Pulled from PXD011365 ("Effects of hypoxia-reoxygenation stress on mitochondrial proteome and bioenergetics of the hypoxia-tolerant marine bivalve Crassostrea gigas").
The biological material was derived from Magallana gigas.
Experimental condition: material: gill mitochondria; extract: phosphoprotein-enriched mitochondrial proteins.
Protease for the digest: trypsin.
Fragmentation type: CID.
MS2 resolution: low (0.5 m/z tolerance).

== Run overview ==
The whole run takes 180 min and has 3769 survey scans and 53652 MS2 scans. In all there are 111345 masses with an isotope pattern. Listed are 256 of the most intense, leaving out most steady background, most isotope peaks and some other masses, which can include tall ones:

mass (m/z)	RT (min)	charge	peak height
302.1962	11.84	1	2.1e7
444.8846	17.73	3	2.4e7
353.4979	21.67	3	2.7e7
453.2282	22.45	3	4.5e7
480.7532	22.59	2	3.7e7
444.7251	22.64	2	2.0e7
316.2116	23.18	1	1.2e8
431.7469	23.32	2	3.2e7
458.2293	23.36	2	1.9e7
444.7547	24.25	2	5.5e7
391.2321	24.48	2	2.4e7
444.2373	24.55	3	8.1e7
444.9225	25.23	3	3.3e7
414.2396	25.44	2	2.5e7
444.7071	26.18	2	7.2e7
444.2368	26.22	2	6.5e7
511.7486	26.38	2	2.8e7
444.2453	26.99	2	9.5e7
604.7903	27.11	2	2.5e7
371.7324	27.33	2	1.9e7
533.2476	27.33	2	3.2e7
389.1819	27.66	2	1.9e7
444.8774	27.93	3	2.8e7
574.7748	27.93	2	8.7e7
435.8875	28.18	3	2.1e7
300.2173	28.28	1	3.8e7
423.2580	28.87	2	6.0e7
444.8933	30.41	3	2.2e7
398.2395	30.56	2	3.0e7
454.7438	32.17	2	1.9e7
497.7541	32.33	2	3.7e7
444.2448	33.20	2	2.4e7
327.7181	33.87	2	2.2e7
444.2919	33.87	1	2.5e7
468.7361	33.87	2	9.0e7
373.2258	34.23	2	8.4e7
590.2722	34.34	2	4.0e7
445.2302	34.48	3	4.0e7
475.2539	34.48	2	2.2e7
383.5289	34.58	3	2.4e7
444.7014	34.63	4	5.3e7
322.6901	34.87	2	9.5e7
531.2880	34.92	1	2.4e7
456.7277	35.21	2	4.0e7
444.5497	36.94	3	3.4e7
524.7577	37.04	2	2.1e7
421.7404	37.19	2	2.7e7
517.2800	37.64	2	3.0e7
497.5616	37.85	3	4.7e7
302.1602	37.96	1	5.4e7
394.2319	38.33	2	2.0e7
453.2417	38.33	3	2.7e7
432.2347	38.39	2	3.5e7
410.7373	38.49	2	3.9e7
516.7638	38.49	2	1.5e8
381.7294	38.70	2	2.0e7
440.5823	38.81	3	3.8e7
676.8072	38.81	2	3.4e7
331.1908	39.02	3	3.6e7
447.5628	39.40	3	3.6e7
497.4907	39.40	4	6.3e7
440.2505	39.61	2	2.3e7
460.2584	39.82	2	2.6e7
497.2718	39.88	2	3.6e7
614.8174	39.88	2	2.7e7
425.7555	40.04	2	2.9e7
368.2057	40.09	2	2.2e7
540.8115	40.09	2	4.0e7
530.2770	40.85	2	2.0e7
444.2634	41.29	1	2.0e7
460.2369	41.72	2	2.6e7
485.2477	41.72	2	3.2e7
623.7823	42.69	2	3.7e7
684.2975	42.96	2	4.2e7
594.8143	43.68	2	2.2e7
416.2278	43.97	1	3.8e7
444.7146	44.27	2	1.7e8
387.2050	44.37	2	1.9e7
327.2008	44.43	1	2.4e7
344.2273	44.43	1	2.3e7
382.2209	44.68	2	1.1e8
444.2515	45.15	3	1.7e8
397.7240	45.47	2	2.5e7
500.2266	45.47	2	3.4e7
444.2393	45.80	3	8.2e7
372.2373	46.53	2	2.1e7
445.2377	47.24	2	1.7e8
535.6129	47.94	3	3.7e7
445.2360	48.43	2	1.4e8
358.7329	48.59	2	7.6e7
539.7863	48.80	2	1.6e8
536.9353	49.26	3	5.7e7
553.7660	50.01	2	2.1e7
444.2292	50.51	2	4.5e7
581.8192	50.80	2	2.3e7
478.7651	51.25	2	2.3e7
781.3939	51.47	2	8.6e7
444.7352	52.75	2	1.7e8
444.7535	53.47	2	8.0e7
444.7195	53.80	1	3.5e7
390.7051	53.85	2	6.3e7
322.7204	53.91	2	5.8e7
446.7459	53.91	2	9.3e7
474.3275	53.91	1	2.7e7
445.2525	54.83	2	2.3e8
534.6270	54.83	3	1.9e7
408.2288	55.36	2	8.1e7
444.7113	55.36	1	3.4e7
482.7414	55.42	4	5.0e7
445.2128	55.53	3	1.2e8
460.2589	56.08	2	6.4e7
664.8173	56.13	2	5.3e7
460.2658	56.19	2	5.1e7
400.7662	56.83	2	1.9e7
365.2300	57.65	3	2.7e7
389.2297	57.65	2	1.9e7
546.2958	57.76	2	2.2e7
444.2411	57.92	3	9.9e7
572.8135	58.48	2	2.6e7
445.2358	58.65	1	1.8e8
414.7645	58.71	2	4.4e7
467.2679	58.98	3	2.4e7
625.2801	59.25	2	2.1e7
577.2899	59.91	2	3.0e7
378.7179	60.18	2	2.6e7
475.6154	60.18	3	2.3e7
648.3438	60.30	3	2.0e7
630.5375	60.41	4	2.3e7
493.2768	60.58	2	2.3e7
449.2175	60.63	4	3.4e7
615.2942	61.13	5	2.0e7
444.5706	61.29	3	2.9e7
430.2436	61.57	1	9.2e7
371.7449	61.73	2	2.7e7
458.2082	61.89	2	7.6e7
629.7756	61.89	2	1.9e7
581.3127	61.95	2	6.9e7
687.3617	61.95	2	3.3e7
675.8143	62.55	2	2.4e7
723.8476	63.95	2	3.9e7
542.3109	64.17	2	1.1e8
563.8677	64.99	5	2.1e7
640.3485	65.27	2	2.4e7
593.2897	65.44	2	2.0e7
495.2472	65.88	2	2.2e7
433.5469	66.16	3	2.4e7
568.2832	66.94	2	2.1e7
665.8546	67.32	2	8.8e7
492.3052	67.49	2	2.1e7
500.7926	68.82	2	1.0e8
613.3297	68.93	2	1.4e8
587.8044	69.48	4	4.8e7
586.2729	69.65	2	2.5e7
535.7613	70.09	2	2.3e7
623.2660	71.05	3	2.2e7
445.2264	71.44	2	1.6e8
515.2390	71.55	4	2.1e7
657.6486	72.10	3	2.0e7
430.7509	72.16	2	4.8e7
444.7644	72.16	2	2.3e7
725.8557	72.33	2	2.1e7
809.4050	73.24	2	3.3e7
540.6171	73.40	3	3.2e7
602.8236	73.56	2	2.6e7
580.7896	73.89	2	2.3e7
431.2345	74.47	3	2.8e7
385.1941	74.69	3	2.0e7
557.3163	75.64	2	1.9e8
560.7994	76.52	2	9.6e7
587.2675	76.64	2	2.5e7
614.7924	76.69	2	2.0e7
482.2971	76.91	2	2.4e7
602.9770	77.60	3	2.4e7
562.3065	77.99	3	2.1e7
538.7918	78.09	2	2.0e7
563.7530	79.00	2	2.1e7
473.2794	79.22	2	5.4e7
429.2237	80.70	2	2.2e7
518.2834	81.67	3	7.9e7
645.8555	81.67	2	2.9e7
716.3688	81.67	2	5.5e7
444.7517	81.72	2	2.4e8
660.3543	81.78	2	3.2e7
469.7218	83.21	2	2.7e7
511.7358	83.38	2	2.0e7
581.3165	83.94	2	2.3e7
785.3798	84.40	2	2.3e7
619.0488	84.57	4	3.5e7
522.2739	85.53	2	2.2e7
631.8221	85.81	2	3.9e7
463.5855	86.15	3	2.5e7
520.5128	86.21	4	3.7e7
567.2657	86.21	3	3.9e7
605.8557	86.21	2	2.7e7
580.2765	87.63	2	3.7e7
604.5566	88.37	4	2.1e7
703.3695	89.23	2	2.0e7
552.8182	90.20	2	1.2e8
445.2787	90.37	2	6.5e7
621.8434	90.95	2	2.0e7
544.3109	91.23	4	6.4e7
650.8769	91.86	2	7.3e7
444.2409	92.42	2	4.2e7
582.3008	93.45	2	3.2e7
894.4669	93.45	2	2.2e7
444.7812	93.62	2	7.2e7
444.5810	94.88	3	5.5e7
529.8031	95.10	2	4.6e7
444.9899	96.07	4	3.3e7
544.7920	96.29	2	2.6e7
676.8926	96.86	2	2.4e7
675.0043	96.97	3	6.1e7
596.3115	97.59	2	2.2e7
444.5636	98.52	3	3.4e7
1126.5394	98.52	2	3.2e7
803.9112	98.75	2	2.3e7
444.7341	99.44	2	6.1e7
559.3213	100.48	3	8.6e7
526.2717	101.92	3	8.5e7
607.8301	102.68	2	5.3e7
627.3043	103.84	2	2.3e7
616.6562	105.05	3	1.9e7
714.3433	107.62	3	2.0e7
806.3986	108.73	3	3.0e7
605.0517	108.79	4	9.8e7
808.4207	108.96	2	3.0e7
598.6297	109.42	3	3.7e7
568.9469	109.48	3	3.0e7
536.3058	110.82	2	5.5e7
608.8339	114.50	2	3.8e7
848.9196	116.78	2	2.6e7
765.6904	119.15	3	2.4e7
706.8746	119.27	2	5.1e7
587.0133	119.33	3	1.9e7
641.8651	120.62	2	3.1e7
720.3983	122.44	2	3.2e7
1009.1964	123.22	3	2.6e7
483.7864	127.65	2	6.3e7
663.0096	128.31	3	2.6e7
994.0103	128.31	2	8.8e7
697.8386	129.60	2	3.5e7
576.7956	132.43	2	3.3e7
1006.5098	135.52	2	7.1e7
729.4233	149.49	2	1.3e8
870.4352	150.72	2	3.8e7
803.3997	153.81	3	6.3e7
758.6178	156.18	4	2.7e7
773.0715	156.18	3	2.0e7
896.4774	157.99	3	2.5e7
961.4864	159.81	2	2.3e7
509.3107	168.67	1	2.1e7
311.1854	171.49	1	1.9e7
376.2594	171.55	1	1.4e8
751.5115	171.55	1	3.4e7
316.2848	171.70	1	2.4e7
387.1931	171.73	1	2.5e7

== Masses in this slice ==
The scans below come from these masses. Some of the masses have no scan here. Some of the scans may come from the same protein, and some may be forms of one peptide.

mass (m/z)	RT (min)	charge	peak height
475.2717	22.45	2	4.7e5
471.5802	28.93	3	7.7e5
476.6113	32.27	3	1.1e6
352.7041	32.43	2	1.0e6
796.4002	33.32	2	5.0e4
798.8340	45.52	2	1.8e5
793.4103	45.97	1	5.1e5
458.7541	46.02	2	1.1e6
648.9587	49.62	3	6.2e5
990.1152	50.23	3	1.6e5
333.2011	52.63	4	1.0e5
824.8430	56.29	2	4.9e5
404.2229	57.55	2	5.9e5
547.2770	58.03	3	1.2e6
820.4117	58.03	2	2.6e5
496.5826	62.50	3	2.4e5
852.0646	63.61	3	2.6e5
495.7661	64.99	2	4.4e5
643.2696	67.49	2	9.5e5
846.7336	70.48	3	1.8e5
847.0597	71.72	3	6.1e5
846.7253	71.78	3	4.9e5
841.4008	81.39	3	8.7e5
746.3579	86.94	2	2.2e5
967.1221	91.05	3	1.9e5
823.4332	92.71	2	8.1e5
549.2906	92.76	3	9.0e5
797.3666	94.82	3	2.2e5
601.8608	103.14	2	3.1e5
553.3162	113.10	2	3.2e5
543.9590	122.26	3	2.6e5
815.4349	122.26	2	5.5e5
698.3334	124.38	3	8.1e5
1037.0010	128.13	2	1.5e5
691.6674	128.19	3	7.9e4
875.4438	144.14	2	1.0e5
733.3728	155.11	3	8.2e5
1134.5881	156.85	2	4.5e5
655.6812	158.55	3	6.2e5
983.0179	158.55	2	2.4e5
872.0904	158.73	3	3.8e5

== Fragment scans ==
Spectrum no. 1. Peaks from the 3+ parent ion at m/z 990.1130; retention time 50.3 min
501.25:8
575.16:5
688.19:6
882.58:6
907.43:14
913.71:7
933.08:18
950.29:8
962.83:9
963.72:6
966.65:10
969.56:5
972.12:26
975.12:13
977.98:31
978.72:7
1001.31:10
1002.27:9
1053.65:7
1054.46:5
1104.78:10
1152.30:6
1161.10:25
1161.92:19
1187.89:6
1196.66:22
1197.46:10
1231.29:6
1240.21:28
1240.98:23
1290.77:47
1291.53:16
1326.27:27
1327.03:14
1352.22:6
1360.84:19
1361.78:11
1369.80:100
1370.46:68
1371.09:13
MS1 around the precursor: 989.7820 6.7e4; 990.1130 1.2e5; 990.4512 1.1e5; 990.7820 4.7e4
Interpreted peaks: y15^2 (882.58), y25^3 (913.71), y16^2 (933.08), y18^2 (1053.65), y20^2 (1161.10), y21^2 (1196.66), y22-H2O^2 (1231.29), y22^2 (1240.21), y23^2 (1290.77), y24^2 (1326.27), y25-H2O^2 (1360.84), y25^2 (1369.80)
Assignment: TQSATSANTLQTQSSAQNYPSEC[Carbamidomethyl]PMHK isolated at M+1 (very likely)
Protein: Holocytochrome c-type synthase (CGI_10004088, K1PBV7, Magallana gigas)

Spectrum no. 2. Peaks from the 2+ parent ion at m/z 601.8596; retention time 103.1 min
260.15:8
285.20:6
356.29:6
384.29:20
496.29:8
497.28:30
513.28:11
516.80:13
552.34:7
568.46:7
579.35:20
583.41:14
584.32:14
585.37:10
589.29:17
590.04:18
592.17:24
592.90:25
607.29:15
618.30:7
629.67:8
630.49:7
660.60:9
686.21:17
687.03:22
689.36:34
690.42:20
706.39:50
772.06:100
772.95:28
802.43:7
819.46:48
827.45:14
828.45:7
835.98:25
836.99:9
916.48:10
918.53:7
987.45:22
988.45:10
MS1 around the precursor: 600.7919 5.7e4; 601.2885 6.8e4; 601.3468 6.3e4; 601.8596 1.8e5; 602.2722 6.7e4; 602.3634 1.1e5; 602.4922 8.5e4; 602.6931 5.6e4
Interpreted peaks: b3 (285.20), a4 (356.29), b4 (384.29), b5 (497.28), y9^2 (516.80), a6 (568.46), b6-NH3 (579.35), y5-H2O (589.29), prec-H2O^2 (592.90), y5 (607.29), y6-NH3 (689.36), y6-NH3 isotope (690.42), y6 (706.39), y7-NH3 (802.43), y7 (819.46), y8 (918.53)
Assignment: GINVLVPLYSK (near certain)
Protein: ATP-binding cassette sub-family B member 6 (A0A8W8M8S6, Magallana gigas)

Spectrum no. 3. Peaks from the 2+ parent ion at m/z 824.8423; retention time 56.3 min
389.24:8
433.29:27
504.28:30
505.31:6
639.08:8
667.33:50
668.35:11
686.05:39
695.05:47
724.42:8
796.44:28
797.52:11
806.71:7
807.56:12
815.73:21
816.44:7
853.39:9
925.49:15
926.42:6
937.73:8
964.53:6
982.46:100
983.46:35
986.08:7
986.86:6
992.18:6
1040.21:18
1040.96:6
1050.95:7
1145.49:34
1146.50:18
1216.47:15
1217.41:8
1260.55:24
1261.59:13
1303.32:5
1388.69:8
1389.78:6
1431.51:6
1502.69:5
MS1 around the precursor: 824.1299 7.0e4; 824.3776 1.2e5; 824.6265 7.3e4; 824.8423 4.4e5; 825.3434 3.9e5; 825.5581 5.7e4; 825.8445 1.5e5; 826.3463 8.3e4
Interpreted peaks: b3 (389.24), y4 (433.29), b4 or y5 (504.28), b5 or y6 (667.33), y12-H2O^2 (686.05), y12^2 (695.05), b6 (724.42), y7 (796.44), y7 isotope (797.52), prec-H2O^2 (815.73), b7 (853.39), y8 (925.49), y8 isotope (926.42), y9 (982.46), y9 isotope (983.46), y10 or b9 (1145.49), b10 (1216.47), b10 isotope (1217.41), y11 (1260.55), y11 isotope (1261.59), y12 (1388.69), y12 isotope (1389.78), b12 (1431.51), b13 (1502.69)
Assignment: MEQDYGEEYASQAK (near certain)
Protein: 28S ribosomal protein S30, mitochondrial (A0A8W8HMU7, Magallana gigas)

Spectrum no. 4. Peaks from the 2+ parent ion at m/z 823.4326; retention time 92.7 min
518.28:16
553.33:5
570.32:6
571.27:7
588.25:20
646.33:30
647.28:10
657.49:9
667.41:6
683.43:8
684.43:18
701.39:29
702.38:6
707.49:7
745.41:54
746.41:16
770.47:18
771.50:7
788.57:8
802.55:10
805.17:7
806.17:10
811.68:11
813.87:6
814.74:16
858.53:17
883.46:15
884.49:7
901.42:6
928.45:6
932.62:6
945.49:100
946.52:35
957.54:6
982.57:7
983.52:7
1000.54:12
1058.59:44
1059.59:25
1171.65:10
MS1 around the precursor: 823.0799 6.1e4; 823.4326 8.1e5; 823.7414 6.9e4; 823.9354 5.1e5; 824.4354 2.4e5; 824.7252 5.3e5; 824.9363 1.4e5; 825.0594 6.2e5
Interpreted peaks: y4 (518.28), b5-H2O (570.32), b5-NH3 (571.27), b5 (588.25), y5 (646.33), y5 isotope (647.28), b6-H2O (683.43), b6-NH3 (684.43), b6 (701.39), b6 isotope (702.38), y12^2 (707.49), y6 (745.41), y6 isotope (746.41), b7-H2O (770.47), prec-H2O^2 (814.74), y7 (858.53), b8-H2O (883.46), b8 (901.42), y8-NH3 (928.45), y8 (945.49), y8 isotope (946.52), b9-H2O (982.57), b9-NH3 (983.52), b9 (1000.54), y9 (1058.59), y9 isotope (1059.59), y10 (1171.65)
Assignment: MTNQLISIVQDQQK (near certain)
Protein: Coiled-coil domain-containing protein 51 (A0A8W8LXY5, Magallana gigas)

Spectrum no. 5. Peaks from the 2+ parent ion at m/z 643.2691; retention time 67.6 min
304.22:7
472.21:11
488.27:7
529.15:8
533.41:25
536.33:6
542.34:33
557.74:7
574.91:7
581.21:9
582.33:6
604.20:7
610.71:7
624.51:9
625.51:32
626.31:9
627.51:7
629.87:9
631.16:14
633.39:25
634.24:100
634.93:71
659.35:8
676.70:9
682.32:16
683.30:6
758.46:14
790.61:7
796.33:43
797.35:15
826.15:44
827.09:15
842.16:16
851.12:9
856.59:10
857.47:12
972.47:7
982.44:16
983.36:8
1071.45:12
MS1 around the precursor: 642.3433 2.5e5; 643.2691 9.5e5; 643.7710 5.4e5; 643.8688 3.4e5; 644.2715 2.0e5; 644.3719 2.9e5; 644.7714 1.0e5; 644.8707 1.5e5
Interpreted peaks: b3 (304.22), b4-H2O (472.21), y9-H2O^2 (533.41), y9^2 (542.34), y5 (581.21), b5 (604.20), prec-H2O^2 (634.24), y6 (682.32), y6 isotope (683.30), y7 (796.33), y7 isotope (797.35), y8 (982.44), y8 isotope (983.36)
Assignment: SDTWNTDDGFK (near certain)
Protein: CUB domain-containing protein (A0A8W8KBQ7, Magallana gigas)

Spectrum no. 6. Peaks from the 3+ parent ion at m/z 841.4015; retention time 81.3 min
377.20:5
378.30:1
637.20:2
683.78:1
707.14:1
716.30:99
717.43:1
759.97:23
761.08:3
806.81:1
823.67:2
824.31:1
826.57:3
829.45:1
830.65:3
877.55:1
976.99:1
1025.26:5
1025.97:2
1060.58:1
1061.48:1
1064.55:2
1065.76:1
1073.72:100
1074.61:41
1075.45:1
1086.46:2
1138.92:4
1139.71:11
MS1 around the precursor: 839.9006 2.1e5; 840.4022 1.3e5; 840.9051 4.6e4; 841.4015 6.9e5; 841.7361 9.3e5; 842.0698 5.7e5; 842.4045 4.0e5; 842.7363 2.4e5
Interpreted peaks: b3 (377.20), b3 isotope (378.30), y19^3 (716.30), y20^3 (759.97), y18^2 (1025.26), y19^2 (1073.72), y20^2 (1138.92)
Assignment: NMMPPPNQRPSPDQPFPLSTDR (very likely)
Protein: Holocytochrome c-type synthase (CGI_10004088, K1PBV7, Magallana gigas)

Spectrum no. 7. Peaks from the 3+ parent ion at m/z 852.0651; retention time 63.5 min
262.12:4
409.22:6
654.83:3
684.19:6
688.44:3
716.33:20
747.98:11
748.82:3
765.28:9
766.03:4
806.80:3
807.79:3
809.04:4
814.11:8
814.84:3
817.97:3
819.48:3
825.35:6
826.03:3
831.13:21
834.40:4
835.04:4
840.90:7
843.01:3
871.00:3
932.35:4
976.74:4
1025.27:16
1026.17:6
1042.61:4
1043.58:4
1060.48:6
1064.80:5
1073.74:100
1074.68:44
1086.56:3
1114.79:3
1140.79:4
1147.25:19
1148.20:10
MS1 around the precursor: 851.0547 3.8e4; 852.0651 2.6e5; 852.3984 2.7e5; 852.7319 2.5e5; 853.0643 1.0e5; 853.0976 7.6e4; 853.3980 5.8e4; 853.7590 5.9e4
Compared with scan 6, the neutral mass is about 31.99 Da heavier. Recurring here: scan 6's y18^2, y19^2 and y19^3.
Interpreted peaks: b2 (262.12), y6 (688.44), y19^3 (716.33), b13^2 (747.98), y20^3 (765.28), y14^2 (806.80), b7 or y21^3 (814.11), y15^2 (871.00), y8 (932.35), y17^2 (976.74), y18^2 (1025.27), y9 (1060.48), y19^2 (1073.74), y20^2 (1147.25)
Assignment: NM[Oxidation]M[Oxidation]PPPNQRPSPDQPFPLSTDR (very likely)
Protein: Holocytochrome c-type synthase (CGI_10004088, K1PBV7, Magallana gigas)

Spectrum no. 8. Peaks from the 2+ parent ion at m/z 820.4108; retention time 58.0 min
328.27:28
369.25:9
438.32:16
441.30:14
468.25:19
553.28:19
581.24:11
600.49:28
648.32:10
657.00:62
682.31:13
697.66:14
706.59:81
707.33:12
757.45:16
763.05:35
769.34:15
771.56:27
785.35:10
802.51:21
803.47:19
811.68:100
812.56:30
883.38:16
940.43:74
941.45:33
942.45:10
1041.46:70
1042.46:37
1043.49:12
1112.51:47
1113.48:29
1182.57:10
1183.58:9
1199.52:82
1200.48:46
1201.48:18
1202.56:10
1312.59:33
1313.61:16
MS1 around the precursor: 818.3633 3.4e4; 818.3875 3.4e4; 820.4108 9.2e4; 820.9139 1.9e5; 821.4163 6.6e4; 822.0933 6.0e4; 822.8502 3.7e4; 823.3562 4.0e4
Interpreted peaks: b3 (328.27), y3 (438.32), b4 (441.30), y4 (553.28), b6-H2O (581.24), y11^2 (600.49), y12^2 (657.00), y5 (682.31), y13^2 (706.59), b8 (757.45), y14^2 (763.05), y6 (769.34), prec-H2O^2 (811.68), y7 (883.38), y8 (940.43), y8 isotope (941.45), y9 (1041.46), y9 isotope (1042.46), y10 (1112.51), y10 isotope (1113.48), y11-NH3 (1182.57), y11 (1199.52), y11 isotope (1200.48), b12 (1202.56), y12 (1312.59), y12 isotope (1313.61)
Assignment: DIVLSATGNSEDYKK (near certain)
Protein: Coiled-coil domain-containing protein 51 (A0A8W8LXY5, Magallana gigas)

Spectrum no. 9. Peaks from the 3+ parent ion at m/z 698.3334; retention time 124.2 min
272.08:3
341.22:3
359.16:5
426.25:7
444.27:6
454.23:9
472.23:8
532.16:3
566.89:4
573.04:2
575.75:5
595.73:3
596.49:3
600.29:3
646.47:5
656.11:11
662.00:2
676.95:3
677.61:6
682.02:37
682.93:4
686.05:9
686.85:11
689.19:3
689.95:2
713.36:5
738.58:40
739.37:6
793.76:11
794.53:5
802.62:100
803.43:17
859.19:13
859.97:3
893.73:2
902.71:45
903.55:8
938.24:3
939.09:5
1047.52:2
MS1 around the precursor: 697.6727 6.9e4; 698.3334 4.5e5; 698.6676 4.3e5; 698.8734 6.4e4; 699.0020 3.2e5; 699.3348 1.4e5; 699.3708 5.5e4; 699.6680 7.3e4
Interpreted peaks: -
Assignment: no confident match

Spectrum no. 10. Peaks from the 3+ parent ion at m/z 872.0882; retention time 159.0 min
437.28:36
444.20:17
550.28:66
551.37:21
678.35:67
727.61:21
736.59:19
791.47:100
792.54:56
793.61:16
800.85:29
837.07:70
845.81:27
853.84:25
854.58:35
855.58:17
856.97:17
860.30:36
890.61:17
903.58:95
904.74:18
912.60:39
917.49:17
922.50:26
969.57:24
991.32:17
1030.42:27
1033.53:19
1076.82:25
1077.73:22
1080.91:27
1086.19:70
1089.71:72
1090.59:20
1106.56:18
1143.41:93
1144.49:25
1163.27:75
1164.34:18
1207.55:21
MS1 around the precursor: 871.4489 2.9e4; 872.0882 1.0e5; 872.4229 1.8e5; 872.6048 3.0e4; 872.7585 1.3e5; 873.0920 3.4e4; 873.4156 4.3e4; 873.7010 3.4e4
Interpreted peaks: y3 (437.28), b4 (444.20), y4 (550.28), y4 isotope (551.37), y5 (678.35), y12^2 (736.59), y6 (791.47), y6 isotope (792.54), b15-H2O^2 (853.84), y7 (890.61), b16-H2O^2 (903.58), b16^2 (912.60), b9 (1030.42), y18^2 (1086.19), b19^2 (1089.71), y9 (1106.56), b10 (1143.41), b10 isotope (1144.49), b20^2 (1163.27), y10 (1207.55)
Assignment: DNDVSEEQLITYTDTVLQLFDR (near certain)
Protein: EF-hand domain-containing protein (A0A8W8KBP2, Magallana gigas)

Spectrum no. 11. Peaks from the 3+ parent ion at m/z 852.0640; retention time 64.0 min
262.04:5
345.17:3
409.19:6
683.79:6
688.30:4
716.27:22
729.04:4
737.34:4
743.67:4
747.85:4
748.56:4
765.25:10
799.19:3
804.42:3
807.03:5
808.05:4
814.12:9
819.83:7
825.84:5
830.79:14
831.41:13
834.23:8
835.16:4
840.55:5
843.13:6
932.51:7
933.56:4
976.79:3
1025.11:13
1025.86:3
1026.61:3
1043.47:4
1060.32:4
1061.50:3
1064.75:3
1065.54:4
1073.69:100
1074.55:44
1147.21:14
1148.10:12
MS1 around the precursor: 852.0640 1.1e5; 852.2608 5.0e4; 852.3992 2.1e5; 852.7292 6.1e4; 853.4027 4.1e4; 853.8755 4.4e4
The same precursor as scan 7. Recurring here: that scan's y8, y9, y14^2, y18^2, y19^2, y19^3, y20^2 and y20^3.
Interpreted peaks: b2 (262.04), y6 (688.30), y19^3 (716.27), y13^2 (729.04), b13^2 (747.85), y20^3 (765.25), y14^2 (807.03), b7 (814.12), y8 (932.51), y8 isotope (933.56), y18^2 (1025.11), y9-NH3 (1043.47), y9 (1060.32), y9 isotope (1061.50), y19^2 (1073.69), y20^2 (1147.21)
Assignment: NM[Oxidation]M[Oxidation]PPPNQRPSPDQPFPLSTDR (near certain)
Protein: Holocytochrome c-type synthase (CGI_10004088, K1PBV7, Magallana gigas)

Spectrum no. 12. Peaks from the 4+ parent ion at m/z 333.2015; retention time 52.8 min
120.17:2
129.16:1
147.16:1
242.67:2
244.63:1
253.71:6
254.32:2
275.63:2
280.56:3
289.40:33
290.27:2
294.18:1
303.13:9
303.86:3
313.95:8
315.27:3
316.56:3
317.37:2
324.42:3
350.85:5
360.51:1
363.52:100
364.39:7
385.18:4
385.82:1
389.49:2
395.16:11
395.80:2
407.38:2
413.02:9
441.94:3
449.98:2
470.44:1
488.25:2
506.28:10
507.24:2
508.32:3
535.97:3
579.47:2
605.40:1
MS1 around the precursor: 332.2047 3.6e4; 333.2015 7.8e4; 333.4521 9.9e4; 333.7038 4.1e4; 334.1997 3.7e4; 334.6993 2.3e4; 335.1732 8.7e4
Interpreted peaks: b4^2 (253.71), b5^2 (303.13), y6^2 (363.52), y10^3 (395.16), y7^2 (413.02), b4-H2O (488.25), b4 (506.28), b4 isotope (507.24), b9^2 (535.97)
Assignment: FKDDVVRPILK (near certain)
Protein: Caseinolytic peptidase B-like protein (A0A8W8KT93, Magallana gigas)

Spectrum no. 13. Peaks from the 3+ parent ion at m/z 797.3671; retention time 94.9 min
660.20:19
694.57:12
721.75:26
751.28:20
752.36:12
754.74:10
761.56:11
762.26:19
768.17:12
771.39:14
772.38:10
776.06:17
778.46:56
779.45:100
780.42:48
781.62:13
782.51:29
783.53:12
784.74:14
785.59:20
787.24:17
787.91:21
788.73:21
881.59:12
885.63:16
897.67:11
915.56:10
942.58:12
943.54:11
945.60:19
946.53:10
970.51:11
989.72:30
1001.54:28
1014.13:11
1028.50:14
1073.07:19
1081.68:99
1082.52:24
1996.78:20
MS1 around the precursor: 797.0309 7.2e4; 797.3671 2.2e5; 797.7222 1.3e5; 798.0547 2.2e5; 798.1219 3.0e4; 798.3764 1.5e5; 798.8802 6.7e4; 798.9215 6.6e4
Interpreted peaks: b6-NH3 (694.57), y18^3 (721.75), b12^2 (754.74), y7 (782.51), y7 isotope (783.53), y8 (881.59), b16^2 (970.51), b8 (989.72), b17^2 (1014.13), y9 (1028.50), y18^2 (1081.68)
Assignment: INPEKEYDNEEFVNAFSSEK isolated at M+1 (very likely)
Protein: non-specific protein-tyrosine kinase (A0A8W8P3Y5, Magallana gigas)

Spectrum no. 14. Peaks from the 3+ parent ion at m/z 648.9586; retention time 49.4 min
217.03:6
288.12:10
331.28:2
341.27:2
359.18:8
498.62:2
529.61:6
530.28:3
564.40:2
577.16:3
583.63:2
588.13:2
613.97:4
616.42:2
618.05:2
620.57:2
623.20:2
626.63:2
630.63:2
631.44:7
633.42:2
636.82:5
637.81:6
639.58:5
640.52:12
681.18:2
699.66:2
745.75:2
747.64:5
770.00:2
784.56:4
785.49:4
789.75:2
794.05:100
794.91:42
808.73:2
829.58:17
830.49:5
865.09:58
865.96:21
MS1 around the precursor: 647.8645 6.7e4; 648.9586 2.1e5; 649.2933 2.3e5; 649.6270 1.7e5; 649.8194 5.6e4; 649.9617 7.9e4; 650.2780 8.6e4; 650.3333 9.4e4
Interpreted peaks: b2 (217.03), b3 (288.12), b4 (359.18), y9^2 (564.40), y10^2 (637.81), y5 (640.52), y13^2 (794.05), y14^2 (829.58), y15^2 (865.09)
Assignment: SEAAPQSFPSEC[Propionamide]PMHQK (likely)
Protein: Holocytochrome c-type synthase (CGI_10004088, K1PBV7, Magallana gigas), if the peptide is right

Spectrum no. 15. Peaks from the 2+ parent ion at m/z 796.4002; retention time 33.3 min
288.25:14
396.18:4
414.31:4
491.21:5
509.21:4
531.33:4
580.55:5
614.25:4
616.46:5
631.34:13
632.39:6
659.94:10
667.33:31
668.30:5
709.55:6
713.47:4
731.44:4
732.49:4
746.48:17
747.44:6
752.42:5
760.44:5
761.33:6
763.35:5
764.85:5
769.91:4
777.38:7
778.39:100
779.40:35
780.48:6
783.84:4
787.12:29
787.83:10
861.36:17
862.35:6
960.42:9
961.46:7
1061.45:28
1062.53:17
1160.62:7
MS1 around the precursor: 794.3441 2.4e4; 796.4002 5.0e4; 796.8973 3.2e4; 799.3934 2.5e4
Interpreted peaks: b6 (531.33), y11^2 (616.46), y5 (631.34), y12^2 (659.94), y13^2 (709.55), b8-H2O (713.47), b8 (731.44), y6 (746.48), y6 isotope (747.44), prec-H2O^2 (787.12), y7 (861.36), y7 isotope (862.35), y8 (960.42), y9 (1061.45), y9 isotope (1062.53)
Assignment: SSVSAVTVDDAQERK (near certain)
Protein: 28S ribosomal protein S30, mitochondrial (A0A8W8HMU7, Magallana gigas)

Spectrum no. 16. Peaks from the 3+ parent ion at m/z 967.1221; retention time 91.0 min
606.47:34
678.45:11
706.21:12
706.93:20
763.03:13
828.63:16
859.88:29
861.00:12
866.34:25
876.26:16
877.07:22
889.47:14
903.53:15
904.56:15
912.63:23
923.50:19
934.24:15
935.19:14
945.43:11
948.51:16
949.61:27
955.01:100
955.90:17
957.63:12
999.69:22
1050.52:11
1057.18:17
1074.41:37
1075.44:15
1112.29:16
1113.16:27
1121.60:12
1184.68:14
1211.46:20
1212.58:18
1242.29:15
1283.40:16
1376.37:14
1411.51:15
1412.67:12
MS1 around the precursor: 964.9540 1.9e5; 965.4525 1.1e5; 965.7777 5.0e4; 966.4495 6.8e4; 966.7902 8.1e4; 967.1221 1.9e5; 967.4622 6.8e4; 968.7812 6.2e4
Interpreted peaks: y10^2 (606.47), b12-H2O^2 (678.45), y12^2 (706.21), y13^2 (763.03), y21^3 (828.63), y22^3 (866.34), y15^2 (876.26), y7 (889.47), b16-H2O^2 (903.53), b16^2 (912.63), y24^3 (923.50), y16^2 (934.24), y17^2 (999.69), y18^2 (1057.18), y9 (1074.41), y9 isotope (1075.44), y10 (1211.46), y10 isotope (1212.58), y21^2 or b11-H2O (1242.29), b23^2 (1283.40), b24^2 or y24-NH3^2 (1376.37), y12 (1411.51), y12 isotope (1412.67)
Assignment: EGDINKQDMDNIISIHNANNEQAWK isolated at M+2 (very likely)
Protein: Holocytochrome c-type synthase (CGI_10004088, K1PBV7, Magallana gigas)

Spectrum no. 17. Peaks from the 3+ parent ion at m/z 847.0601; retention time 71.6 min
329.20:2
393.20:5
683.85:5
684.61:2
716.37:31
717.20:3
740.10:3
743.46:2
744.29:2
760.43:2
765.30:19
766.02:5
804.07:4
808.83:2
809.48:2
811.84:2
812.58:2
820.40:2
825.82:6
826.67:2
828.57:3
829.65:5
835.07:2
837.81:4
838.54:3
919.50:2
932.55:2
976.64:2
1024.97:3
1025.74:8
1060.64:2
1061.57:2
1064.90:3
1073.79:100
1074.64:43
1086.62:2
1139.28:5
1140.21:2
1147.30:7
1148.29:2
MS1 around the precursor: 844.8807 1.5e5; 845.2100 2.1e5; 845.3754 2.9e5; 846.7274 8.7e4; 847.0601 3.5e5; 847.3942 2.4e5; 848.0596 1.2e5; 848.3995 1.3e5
Interpreted peaks: y19^3 (716.37), b13^2 (740.10), y20^3 (765.30), b14^2 (804.07), y21^3 (808.83), y7 (835.07), y19^2 (1073.79), y20^2 (1147.30)
Assignment: NMM[Oxidation]PPPN[Deamidated]QRPSPDQPFPLSTDR (long shot); or NMM[Oxidation]PPPNQRPSPDQ[Deamidated]PFPLSTDR (long shot); or NMM[Oxidation]PPPNQ[Deamidated]RPSPDQPFPLSTDR (long shot); or NM[Oxidation]MPPPNQRPSPDQ[Deamidated]PFPLSTDR (long shot)
Protein: Holocytochrome c-type synthase (CGI_10004088, K1PBV7, Magallana gigas), if the peptide is right

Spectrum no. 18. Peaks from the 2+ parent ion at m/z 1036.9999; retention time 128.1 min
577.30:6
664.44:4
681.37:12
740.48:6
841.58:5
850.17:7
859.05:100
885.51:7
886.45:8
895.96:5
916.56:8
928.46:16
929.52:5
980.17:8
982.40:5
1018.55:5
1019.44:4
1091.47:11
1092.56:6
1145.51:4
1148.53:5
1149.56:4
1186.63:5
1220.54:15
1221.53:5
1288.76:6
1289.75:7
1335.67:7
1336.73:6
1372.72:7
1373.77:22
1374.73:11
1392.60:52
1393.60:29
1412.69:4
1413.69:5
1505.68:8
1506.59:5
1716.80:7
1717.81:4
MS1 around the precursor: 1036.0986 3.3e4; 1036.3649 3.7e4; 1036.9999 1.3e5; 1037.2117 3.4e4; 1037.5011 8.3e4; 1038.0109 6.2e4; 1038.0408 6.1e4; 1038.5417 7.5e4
Interpreted peaks: y5 (577.30), b7-NH3 (664.44), b7 (681.37), y6 (740.48), y7 (841.58), y15^2 (859.05), y16^2 (916.56), y8 (928.46), y8 isotope (929.52), b10 (982.40), y9 (1091.47), y9 isotope (1092.56), b11 (1145.51), y10 (1220.54), y10 isotope (1221.53), y11 (1335.67), y11 isotope (1336.73), y12 (1392.60), y12 isotope (1393.60), y13 (1505.68), y13 isotope (1506.59), y15 (1716.80), y15 isotope (1717.81)
Assignment: LGADPNIGDEYSTYFAIAR (near certain)
Protein: Caseinolytic peptidase B-like protein (A0A8W8KT93, Magallana gigas)

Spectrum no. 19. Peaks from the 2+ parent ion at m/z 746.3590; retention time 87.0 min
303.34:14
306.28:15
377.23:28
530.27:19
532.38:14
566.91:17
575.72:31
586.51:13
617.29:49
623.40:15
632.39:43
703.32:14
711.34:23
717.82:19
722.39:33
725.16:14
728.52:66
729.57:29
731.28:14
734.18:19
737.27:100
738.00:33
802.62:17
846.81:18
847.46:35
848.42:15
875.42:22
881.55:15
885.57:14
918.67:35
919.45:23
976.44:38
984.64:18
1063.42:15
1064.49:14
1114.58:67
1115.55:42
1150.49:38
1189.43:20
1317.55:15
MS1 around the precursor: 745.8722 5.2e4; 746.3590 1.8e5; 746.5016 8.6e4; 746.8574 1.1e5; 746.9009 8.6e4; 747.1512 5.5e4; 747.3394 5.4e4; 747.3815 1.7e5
Interpreted peaks: y2 (303.34), y4 (530.27), y9-H2O^2 (566.91), y9^2 (575.72), y5 (617.29), y10-H2O^2 (623.40), y10^2 (632.39), prec-H2O^2 (737.27), y7 (847.46), y7 isotope (848.42), b7 (875.42), y8 (976.44), y9 (1150.49), b10 (1189.43), b11 (1317.55)
Assignment: DLLC[Propionamide]ETESNIQR (very likely)
Protein: Coiled-coil domain-containing protein 51 (A0A8W8LXY5, Magallana gigas)

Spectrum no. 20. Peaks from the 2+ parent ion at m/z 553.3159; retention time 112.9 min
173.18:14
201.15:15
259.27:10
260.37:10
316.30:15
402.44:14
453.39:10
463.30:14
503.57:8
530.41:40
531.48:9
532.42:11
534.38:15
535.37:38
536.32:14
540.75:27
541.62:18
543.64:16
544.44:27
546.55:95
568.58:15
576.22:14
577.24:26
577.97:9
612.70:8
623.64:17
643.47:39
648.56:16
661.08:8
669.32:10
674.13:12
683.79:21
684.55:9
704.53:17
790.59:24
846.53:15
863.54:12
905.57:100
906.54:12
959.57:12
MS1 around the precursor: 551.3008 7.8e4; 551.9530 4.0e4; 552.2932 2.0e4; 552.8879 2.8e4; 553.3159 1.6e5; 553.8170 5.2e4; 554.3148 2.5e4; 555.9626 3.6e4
Interpreted peaks: a2 (173.18), b2 (201.15), y2 (260.37), b3 (316.30), y4 (402.44), y8^2 (453.39), b4 (463.30), y5 (530.41), y5 isotope (531.48), prec-H2O^2 (544.44), y6 (643.47), b6 (704.53), y7 (790.59), b8 (846.53), y8 (905.57), y8 isotope (906.54), b9 (959.57)
Assignment: SLDFIQAALK (near certain)
Protein: Peroxisomal membrane protein 11B (CGI_10013395, K1Q1M9, Magallana gigas)

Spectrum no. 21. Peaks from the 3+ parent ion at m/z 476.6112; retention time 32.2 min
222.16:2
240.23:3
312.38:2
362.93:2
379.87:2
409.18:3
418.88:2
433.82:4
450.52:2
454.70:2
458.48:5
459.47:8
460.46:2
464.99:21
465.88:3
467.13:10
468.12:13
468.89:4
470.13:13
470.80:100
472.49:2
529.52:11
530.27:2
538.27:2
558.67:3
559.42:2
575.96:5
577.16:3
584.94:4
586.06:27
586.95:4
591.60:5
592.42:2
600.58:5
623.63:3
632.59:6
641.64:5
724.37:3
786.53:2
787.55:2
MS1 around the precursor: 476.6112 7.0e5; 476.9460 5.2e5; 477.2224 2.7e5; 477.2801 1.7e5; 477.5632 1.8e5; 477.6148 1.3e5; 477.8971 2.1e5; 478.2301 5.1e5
Interpreted peaks: prec-H2O^3 (470.80), b11^2 (584.94), b12^2 (641.64)
Assignment: GWTAAHFVAVKLK (long shot); or EKLNRPLTLSEK (long shot)
Protein: Uncharacterized protein (CGI_10002783, K1PKF7, Magallana gigas), if the peptide is right

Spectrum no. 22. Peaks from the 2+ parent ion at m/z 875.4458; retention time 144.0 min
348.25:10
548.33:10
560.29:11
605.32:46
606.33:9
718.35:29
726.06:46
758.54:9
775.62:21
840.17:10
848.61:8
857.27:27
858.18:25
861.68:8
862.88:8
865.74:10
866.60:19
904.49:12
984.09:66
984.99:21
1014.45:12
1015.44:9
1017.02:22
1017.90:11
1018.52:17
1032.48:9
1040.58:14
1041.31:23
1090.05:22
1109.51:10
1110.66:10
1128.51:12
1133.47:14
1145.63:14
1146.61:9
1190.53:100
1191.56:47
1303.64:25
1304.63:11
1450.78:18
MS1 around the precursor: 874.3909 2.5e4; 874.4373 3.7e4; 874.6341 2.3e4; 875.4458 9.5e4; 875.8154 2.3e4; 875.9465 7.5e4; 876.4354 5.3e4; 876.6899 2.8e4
Interpreted peaks: y4 (348.25), y6 (548.33), b5 (560.29), y7 (605.32), y7 isotope (606.33), y8 (718.35), y14^2 (726.06), y15^2 (775.62), prec-H2O^2 (866.60), y9 (904.49), b9-H2O (1014.45), y10 (1018.52), b9 (1032.48), b10-NH3 (1128.51), y11 (1133.47), b10 (1145.63), b10 isotope (1146.61), y12 (1190.53), y12 isotope (1191.56), y13 (1303.64), y13 isotope (1304.63), y14 (1450.78)
Assignment: EAVFLGDNWLGSLSGGK (near certain)
Protein: E3 ubiquitin-protein ligase LRSAM1 (A0A8W8LG22, Magallana gigas)

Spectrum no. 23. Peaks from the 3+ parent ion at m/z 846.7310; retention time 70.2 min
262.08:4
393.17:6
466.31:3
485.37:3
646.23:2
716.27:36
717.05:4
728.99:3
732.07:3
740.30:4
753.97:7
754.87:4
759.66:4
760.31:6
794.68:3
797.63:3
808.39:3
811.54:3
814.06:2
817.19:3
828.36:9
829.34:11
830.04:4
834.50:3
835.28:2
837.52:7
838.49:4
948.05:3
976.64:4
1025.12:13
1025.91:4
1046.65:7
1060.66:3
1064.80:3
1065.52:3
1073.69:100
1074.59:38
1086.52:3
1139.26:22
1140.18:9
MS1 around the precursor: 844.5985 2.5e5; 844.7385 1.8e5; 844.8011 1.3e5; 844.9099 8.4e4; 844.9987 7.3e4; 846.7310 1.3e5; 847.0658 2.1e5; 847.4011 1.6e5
Relative to scan 11, the neutral mass is about 16.00 Da lighter. Shared peaks include scan 11's b2, y9, y13^2, y18^2, y19^2 and y19^3. Shifted by that mass, divided by the ion's charge: that scan's y20^2 to 1139.26.
Interpreted peaks: b2 (262.08), b3 (393.17), y19^3 (716.27), y13^2 (728.99), y17^2 (976.64), y18^2 (1025.12), y9 (1060.66), y19^2 (1073.69), y20^2 (1139.26)
Assignment: NM[Oxidation]MPPPNQRPSPDQPFPLSTDR (very likely)
Protein: Holocytochrome c-type synthase (CGI_10004088, K1PBV7, Magallana gigas)

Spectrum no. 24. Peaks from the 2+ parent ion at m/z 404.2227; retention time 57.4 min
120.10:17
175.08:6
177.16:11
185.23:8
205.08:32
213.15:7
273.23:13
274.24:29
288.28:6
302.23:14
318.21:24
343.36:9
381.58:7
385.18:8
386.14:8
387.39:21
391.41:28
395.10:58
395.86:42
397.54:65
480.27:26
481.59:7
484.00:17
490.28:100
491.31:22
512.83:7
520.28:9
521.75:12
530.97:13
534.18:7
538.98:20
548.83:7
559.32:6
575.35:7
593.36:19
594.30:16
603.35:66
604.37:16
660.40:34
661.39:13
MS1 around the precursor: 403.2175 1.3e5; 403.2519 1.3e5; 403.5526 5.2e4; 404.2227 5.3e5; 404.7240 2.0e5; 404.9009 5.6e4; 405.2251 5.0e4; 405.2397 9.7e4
Interpreted peaks: y1 (175.08), a2 (177.16), b2 (205.08), y2 (274.24), y5^2 (302.23), b3 (318.21), y3-NH3 (386.14), prec-H2O^2 (395.10), y4 (490.28), y4 isotope (491.31), b5 (534.18), y5 (603.35), y5 isotope (604.37), y6 (660.40), y6 isotope (661.39)
Assignment: FGLSEVR (likely)
Protein: Coiled-coil domain-containing protein 51 (A0A8W8LXY5, Magallana gigas), if the peptide is right

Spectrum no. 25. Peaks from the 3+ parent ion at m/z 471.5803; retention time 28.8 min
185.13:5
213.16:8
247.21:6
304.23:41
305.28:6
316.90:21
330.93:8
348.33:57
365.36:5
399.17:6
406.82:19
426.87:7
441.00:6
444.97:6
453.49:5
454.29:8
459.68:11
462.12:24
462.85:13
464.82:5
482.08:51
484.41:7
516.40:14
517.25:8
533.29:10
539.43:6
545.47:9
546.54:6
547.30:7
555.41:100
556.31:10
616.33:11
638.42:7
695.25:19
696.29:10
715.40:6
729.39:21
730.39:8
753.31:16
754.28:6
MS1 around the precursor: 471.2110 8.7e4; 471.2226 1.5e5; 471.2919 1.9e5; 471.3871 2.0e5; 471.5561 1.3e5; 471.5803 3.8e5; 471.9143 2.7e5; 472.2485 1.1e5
Interpreted peaks: y2 (304.23), b6^2 (330.93), b8^2 (441.00), y4 (533.29), b5 (547.30), b10^2 (555.41), y11^2 (638.42), y6 (753.31), y6 isotope (754.28)
Assignment: HAKPLLGYNDER (near certain)
Protein: 28S ribosomal protein S30, mitochondrial (A0A8W8HMU7, Magallana gigas)

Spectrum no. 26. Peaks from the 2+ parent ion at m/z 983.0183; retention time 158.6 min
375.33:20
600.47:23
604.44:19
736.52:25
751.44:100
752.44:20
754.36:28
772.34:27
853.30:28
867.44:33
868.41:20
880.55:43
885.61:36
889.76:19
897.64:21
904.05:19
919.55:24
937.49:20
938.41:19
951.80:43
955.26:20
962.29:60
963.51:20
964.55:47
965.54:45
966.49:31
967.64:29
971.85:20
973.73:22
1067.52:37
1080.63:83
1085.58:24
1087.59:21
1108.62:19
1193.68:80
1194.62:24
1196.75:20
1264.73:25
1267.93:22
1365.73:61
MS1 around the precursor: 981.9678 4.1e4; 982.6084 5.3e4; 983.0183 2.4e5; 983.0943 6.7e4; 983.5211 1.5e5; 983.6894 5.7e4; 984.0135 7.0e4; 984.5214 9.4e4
Interpreted peaks: y3 (375.33), b6 (600.47), y5 (604.44), y6 (751.44), y6 isotope (752.44), b8-H2O (754.36), b8 (772.34), y7 (880.55), b9 (885.61), y16^2 (904.05), y8-NH3 (964.55), y9 (1080.63), b11 (1085.58), y10 (1193.68), y10 isotope (1194.62), b12-H2O (1196.75), y11 (1264.73), y12 (1365.73)
Assignment: SALSQITALVTEFNDSIR (near certain)
Protein: FERM, RhoGEF and pleckstrin domain-containing protein 2 (A0A8W8IER1, Magallana gigas)

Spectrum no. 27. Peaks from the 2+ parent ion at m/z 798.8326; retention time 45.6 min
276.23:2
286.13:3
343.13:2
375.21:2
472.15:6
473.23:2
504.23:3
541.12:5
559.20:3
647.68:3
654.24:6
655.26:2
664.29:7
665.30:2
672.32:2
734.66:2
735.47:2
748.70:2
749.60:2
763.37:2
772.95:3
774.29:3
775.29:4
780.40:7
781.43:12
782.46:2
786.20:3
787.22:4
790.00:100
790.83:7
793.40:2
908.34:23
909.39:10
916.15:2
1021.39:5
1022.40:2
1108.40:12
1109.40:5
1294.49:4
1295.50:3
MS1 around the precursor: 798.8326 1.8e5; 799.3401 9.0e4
Interpreted peaks: y2 (276.23), b2-NH3 (286.13), b3-NH3 (343.13), y3 (375.21), b4-NH3 (472.15), b4-NH3 isotope (473.23), y4 (504.23), b5-NH3 (559.20), y11^2 (647.68), y5 (664.29), y5 isotope (665.30), y12^2 (734.66), y6-H2O (775.29), b7-H2O (786.20), b7-NH3 (787.22), prec-H2O^2 (790.00), y7 (908.34), y7 isotope (909.39), y8 (1021.39), y8 isotope (1022.40), y9 (1108.40), y9 isotope (1109.40), y11 (1294.49), y11 isotope (1295.50)
Assignment: QC[Propionamide]GESIDEC[Carbamidomethyl]EVTR (likely)
Protein: CUB domain-containing protein (A0A8W8KBQ7, Magallana gigas), if the peptide is right

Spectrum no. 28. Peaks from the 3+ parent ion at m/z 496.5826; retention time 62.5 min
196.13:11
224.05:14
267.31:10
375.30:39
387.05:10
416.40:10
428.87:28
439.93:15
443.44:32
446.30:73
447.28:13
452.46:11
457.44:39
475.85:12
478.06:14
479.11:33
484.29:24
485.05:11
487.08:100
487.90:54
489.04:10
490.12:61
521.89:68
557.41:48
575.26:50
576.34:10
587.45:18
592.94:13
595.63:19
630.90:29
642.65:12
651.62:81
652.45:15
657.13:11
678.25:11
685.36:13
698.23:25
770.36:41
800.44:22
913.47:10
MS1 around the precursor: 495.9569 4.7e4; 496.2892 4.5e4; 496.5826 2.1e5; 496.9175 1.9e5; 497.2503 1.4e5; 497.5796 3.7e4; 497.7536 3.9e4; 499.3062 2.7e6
Interpreted peaks: y3 (375.30), y4 (446.30), y4 isotope (447.28), b8^2 (457.44), b9^2 (521.89), b10^2 (557.41), y5 (575.26), y5 isotope (576.34), y10^2 (587.45), b11^2 (592.94), y11^2 (651.62), b6 (685.36), b7 (800.44), b8 (913.47)
Assignment: DAQKLEDLEAAER (near certain)
Protein: Caseinolytic peptidase B-like protein (A0A8W8KT93, Magallana gigas)

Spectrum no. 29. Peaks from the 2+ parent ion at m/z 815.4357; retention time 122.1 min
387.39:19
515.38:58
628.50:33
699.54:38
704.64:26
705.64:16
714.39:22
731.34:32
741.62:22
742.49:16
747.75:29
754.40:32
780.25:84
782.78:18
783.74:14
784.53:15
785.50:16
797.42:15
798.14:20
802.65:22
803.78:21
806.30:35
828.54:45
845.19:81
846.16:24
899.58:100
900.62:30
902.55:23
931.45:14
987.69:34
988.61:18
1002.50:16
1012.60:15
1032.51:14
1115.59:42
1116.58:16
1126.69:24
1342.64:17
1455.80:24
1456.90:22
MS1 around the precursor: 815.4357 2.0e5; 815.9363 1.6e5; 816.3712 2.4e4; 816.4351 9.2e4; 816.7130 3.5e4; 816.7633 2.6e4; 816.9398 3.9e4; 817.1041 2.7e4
Interpreted peaks: y3 (387.39), y4 (515.38), y5 (628.50), y6 (699.54), b7-NH3 (714.39), b7 (731.34), y14^2 (780.25), prec-H2O^2 (806.30), y7 (828.54), y8 (899.58), y8 isotope (900.62), b9 (931.45), b10 (1002.50), y9 (1012.60), b11 (1115.59), b11 isotope (1116.58), y10 (1126.69), b13 (1342.64), b14 (1455.80), b14 isotope (1456.90)
Assignment: AMATENIAEALQVIR (near certain)
Protein: Coiled-coil domain-containing protein 51 (A0A8W8LXY5, Magallana gigas)

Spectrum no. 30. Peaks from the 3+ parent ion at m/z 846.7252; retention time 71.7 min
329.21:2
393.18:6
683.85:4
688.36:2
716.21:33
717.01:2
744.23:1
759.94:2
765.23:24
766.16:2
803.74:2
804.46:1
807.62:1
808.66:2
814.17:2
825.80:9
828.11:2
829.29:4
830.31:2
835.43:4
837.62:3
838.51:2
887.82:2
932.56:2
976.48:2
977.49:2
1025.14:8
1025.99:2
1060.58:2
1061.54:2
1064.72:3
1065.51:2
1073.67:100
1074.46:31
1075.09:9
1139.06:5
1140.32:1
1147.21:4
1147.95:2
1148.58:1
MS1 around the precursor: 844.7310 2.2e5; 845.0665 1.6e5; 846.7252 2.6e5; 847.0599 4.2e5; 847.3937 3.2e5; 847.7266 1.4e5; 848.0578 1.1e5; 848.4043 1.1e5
The same precursor as scan 23, but 2 min later. The peaks in common include that scan's b3, y9, y18^2, y19^2, y19^3 and y20^2.
Interpreted peaks: b3 (393.18), y18^3 (683.85), y19^3 (716.21), y20^3 (759.94), y7 (835.43), y18^2 (1025.14), y9 (1060.58), y9 isotope (1061.54), y19-H2O^2 (1064.72), y19^2 (1073.67), y20^2 (1139.06)
Assignment: NM[Oxidation]MPPPNQRPSPDQPFPLSTDR (toss-up); or NMM[Oxidation]PPPNQRPSPDQPFPLSTDR (long shot)
Protein: Holocytochrome c-type synthase (CGI_10004088, K1PBV7, Magallana gigas)

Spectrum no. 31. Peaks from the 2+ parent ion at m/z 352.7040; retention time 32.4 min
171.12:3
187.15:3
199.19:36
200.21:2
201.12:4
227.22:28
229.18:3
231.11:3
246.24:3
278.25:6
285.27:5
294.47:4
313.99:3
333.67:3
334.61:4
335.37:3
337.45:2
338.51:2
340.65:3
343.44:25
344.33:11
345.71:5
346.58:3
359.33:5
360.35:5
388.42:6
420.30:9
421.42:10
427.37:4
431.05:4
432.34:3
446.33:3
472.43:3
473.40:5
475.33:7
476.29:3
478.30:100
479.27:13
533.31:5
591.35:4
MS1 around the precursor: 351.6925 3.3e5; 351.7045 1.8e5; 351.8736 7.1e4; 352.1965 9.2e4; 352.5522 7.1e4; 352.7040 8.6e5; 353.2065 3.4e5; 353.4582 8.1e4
Interpreted peaks: -
Assignment: unidentified

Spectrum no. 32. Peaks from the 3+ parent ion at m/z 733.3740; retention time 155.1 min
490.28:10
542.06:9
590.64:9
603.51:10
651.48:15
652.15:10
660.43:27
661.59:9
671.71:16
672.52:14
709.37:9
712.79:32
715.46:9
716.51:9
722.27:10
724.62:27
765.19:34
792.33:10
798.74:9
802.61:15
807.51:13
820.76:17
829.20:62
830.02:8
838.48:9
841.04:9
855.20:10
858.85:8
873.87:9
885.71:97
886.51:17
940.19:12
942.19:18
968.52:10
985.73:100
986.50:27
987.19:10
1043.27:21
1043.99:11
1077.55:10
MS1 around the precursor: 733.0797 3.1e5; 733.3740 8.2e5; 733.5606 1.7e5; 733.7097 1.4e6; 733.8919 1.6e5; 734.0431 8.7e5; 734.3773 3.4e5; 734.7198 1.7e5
Interpreted peaks: y4 (490.28), y10^2 (590.64), y5 (603.51), y6 (660.43), y6 isotope (661.59), y12^2 (765.19), b13^2 (798.74), y7 (807.51), y13^2 (829.20), b7-H2O (838.48), b14^2 (855.20), y14^2 (885.71), y15^2 (942.19), y16^2 (985.73), y17^2 (1043.27)
Assignment: IDSIIQWYEDKFGLSEVR (near certain)
Protein: Coiled-coil domain-containing protein 51 (A0A8W8LXY5, Magallana gigas)

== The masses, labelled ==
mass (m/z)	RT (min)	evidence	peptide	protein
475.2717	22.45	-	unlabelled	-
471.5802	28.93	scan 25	HAKPLLGYNDER	28S ribosomal protein S30, mitochondrial (A0A8W8HMU7)
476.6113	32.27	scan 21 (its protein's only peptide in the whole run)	GWTAAHFVAVKLK (only a guess)	Uncharacterized protein (K1PKF7), if the peptide is right (rests on one peptide)
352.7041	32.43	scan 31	unlabelled	-
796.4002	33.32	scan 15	SSVSAVTVDDAQERK	28S ribosomal protein S30, mitochondrial (A0A8W8HMU7)
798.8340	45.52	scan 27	QC[Propionamide]GESIDEC[Carbamidomethyl]EVTR (uncertain)	CUB domain-containing protein (A0A8W8KBQ7), if the peptide is right
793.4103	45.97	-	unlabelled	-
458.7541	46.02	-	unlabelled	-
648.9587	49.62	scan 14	SEAAPQSFPSEC[Propionamide]PMHQK (uncertain)	Holocytochrome c-type synthase (K1PBV7), if the peptide is right
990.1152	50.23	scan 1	TQSATSANTLQTQSSAQNYPSEC[Carbamidomethyl]PMHK isolated at M+1	Holocytochrome c-type synthase (K1PBV7)
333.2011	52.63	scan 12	FKDDVVRPILK	Caseinolytic peptidase B-like protein (A0A8W8KT93)
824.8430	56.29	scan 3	MEQDYGEEYASQAK	28S ribosomal protein S30, mitochondrial (A0A8W8HMU7)
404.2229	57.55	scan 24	FGLSEVR (uncertain)	Coiled-coil domain-containing protein 51 (A0A8W8LXY5), if the peptide is right
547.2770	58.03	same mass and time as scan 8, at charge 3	DIVLSATGNSEDYKK	Coiled-coil domain-containing protein 51 (A0A8W8LXY5)
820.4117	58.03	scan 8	DIVLSATGNSEDYKK	Coiled-coil domain-containing protein 51 (A0A8W8LXY5)
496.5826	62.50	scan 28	DAQKLEDLEAAER	Caseinolytic peptidase B-like protein (A0A8W8KT93)
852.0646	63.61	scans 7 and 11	NM[Oxidation]M[Oxidation]PPPNQRPSPDQPFPLSTDR	Holocytochrome c-type synthase (K1PBV7)
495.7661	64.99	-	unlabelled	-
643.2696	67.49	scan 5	SDTWNTDDGFK	CUB domain-containing protein (A0A8W8KBQ7)
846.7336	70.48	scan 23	NM[Oxidation]MPPPNQRPSPDQPFPLSTDR	Holocytochrome c-type synthase (K1PBV7)
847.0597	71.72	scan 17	NMM[Oxidation]PPPN[Deamidated]QRPSPDQPFPLSTDR (only a guess)	Holocytochrome c-type synthase (K1PBV7), if the peptide is right
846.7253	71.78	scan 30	NM[Oxidation]MPPPNQRPSPDQPFPLSTDR (site uncertain)	Holocytochrome c-type synthase (K1PBV7)
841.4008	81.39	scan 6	NMMPPPNQRPSPDQPFPLSTDR	Holocytochrome c-type synthase (K1PBV7)
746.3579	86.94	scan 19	DLLC[Propionamide]ETESNIQR	Coiled-coil domain-containing protein 51 (A0A8W8LXY5)
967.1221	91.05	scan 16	EGDINKQDMDNIISIHNANNEQAWK isolated at M+2	Holocytochrome c-type synthase (K1PBV7)
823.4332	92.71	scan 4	MTNQLISIVQDQQK	Coiled-coil domain-containing protein 51 (A0A8W8LXY5)
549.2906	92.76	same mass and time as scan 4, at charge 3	MTNQLISIVQDQQK	Coiled-coil domain-containing protein 51 (A0A8W8LXY5)
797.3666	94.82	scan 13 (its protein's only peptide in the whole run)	INPEKEYDNEEFVNAFSSEK isolated at M+1	non-specific protein-tyrosine kinase (A0A8W8P3Y5) (rests on one peptide)
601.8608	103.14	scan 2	GINVLVPLYSK	ATP-binding cassette sub-family B member 6 (A0A8W8M8S6)
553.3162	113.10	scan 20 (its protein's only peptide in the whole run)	SLDFIQAALK	Peroxisomal membrane protein 11B (K1Q1M9) (rests on one peptide)
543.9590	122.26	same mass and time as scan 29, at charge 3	AMATENIAEALQVIR	Coiled-coil domain-containing protein 51 (A0A8W8LXY5)
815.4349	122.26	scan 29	AMATENIAEALQVIR	Coiled-coil domain-containing protein 51 (A0A8W8LXY5)
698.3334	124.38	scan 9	unlabelled	-
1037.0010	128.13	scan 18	LGADPNIGDEYSTYFAIAR	Caseinolytic peptidase B-like protein (A0A8W8KT93)
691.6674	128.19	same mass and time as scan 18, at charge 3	LGADPNIGDEYSTYFAIAR	Caseinolytic peptidase B-like protein (A0A8W8KT93)
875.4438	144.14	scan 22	EAVFLGDNWLGSLSGGK	E3 ubiquitin-protein ligase LRSAM1 (A0A8W8LG22)
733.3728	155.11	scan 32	IDSIIQWYEDKFGLSEVR	Coiled-coil domain-containing protein 51 (A0A8W8LXY5)
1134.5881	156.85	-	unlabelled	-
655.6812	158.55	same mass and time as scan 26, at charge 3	SALSQITALVTEFNDSIR	FERM, RhoGEF and pleckstrin domain-containing protein 2 (A0A8W8IER1)
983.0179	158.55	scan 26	SALSQITALVTEFNDSIR	FERM, RhoGEF and pleckstrin domain-containing protein 2 (A0A8W8IER1)
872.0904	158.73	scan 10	DNDVSEEQLITYTDTVLQLFDR	EF-hand domain-containing protein (A0A8W8KBP2)

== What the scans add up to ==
- Scans 1, 6, 7, 11, 16, 23 and 30: 3 peptides of Holocytochrome c-type synthase (CGI_10004088, K1PBV7, Magallana gigas). These scans cover residues 25-51, 93-114 and 149-173 of its 295 residues. Scans 14 and 17 may belong here too.
- Scans 3, 15 and 25: 3 peptides of 28S ribosomal protein S30, mitochondrial (A0A8W8HMU7, Magallana gigas). These scans cover residues 24-38, 167-178 and 379-392 of its 543 residues.
- Scans 4, 8, 19, 29 and 32: 5 peptides of Coiled-coil domain-containing protein 51 (A0A8W8LXY5, Magallana gigas). These scans cover residues 44-61, 197-225, 253-267 and 305-316 of its 345 residues. Scan 24 may belong here too.
- Scans 12, 18 and 28: 3 peptides of Caseinolytic peptidase B-like protein (A0A8W8KT93, Magallana gigas). These scans cover residues 139-157, 441-453 and 460-470 of its 622 residues.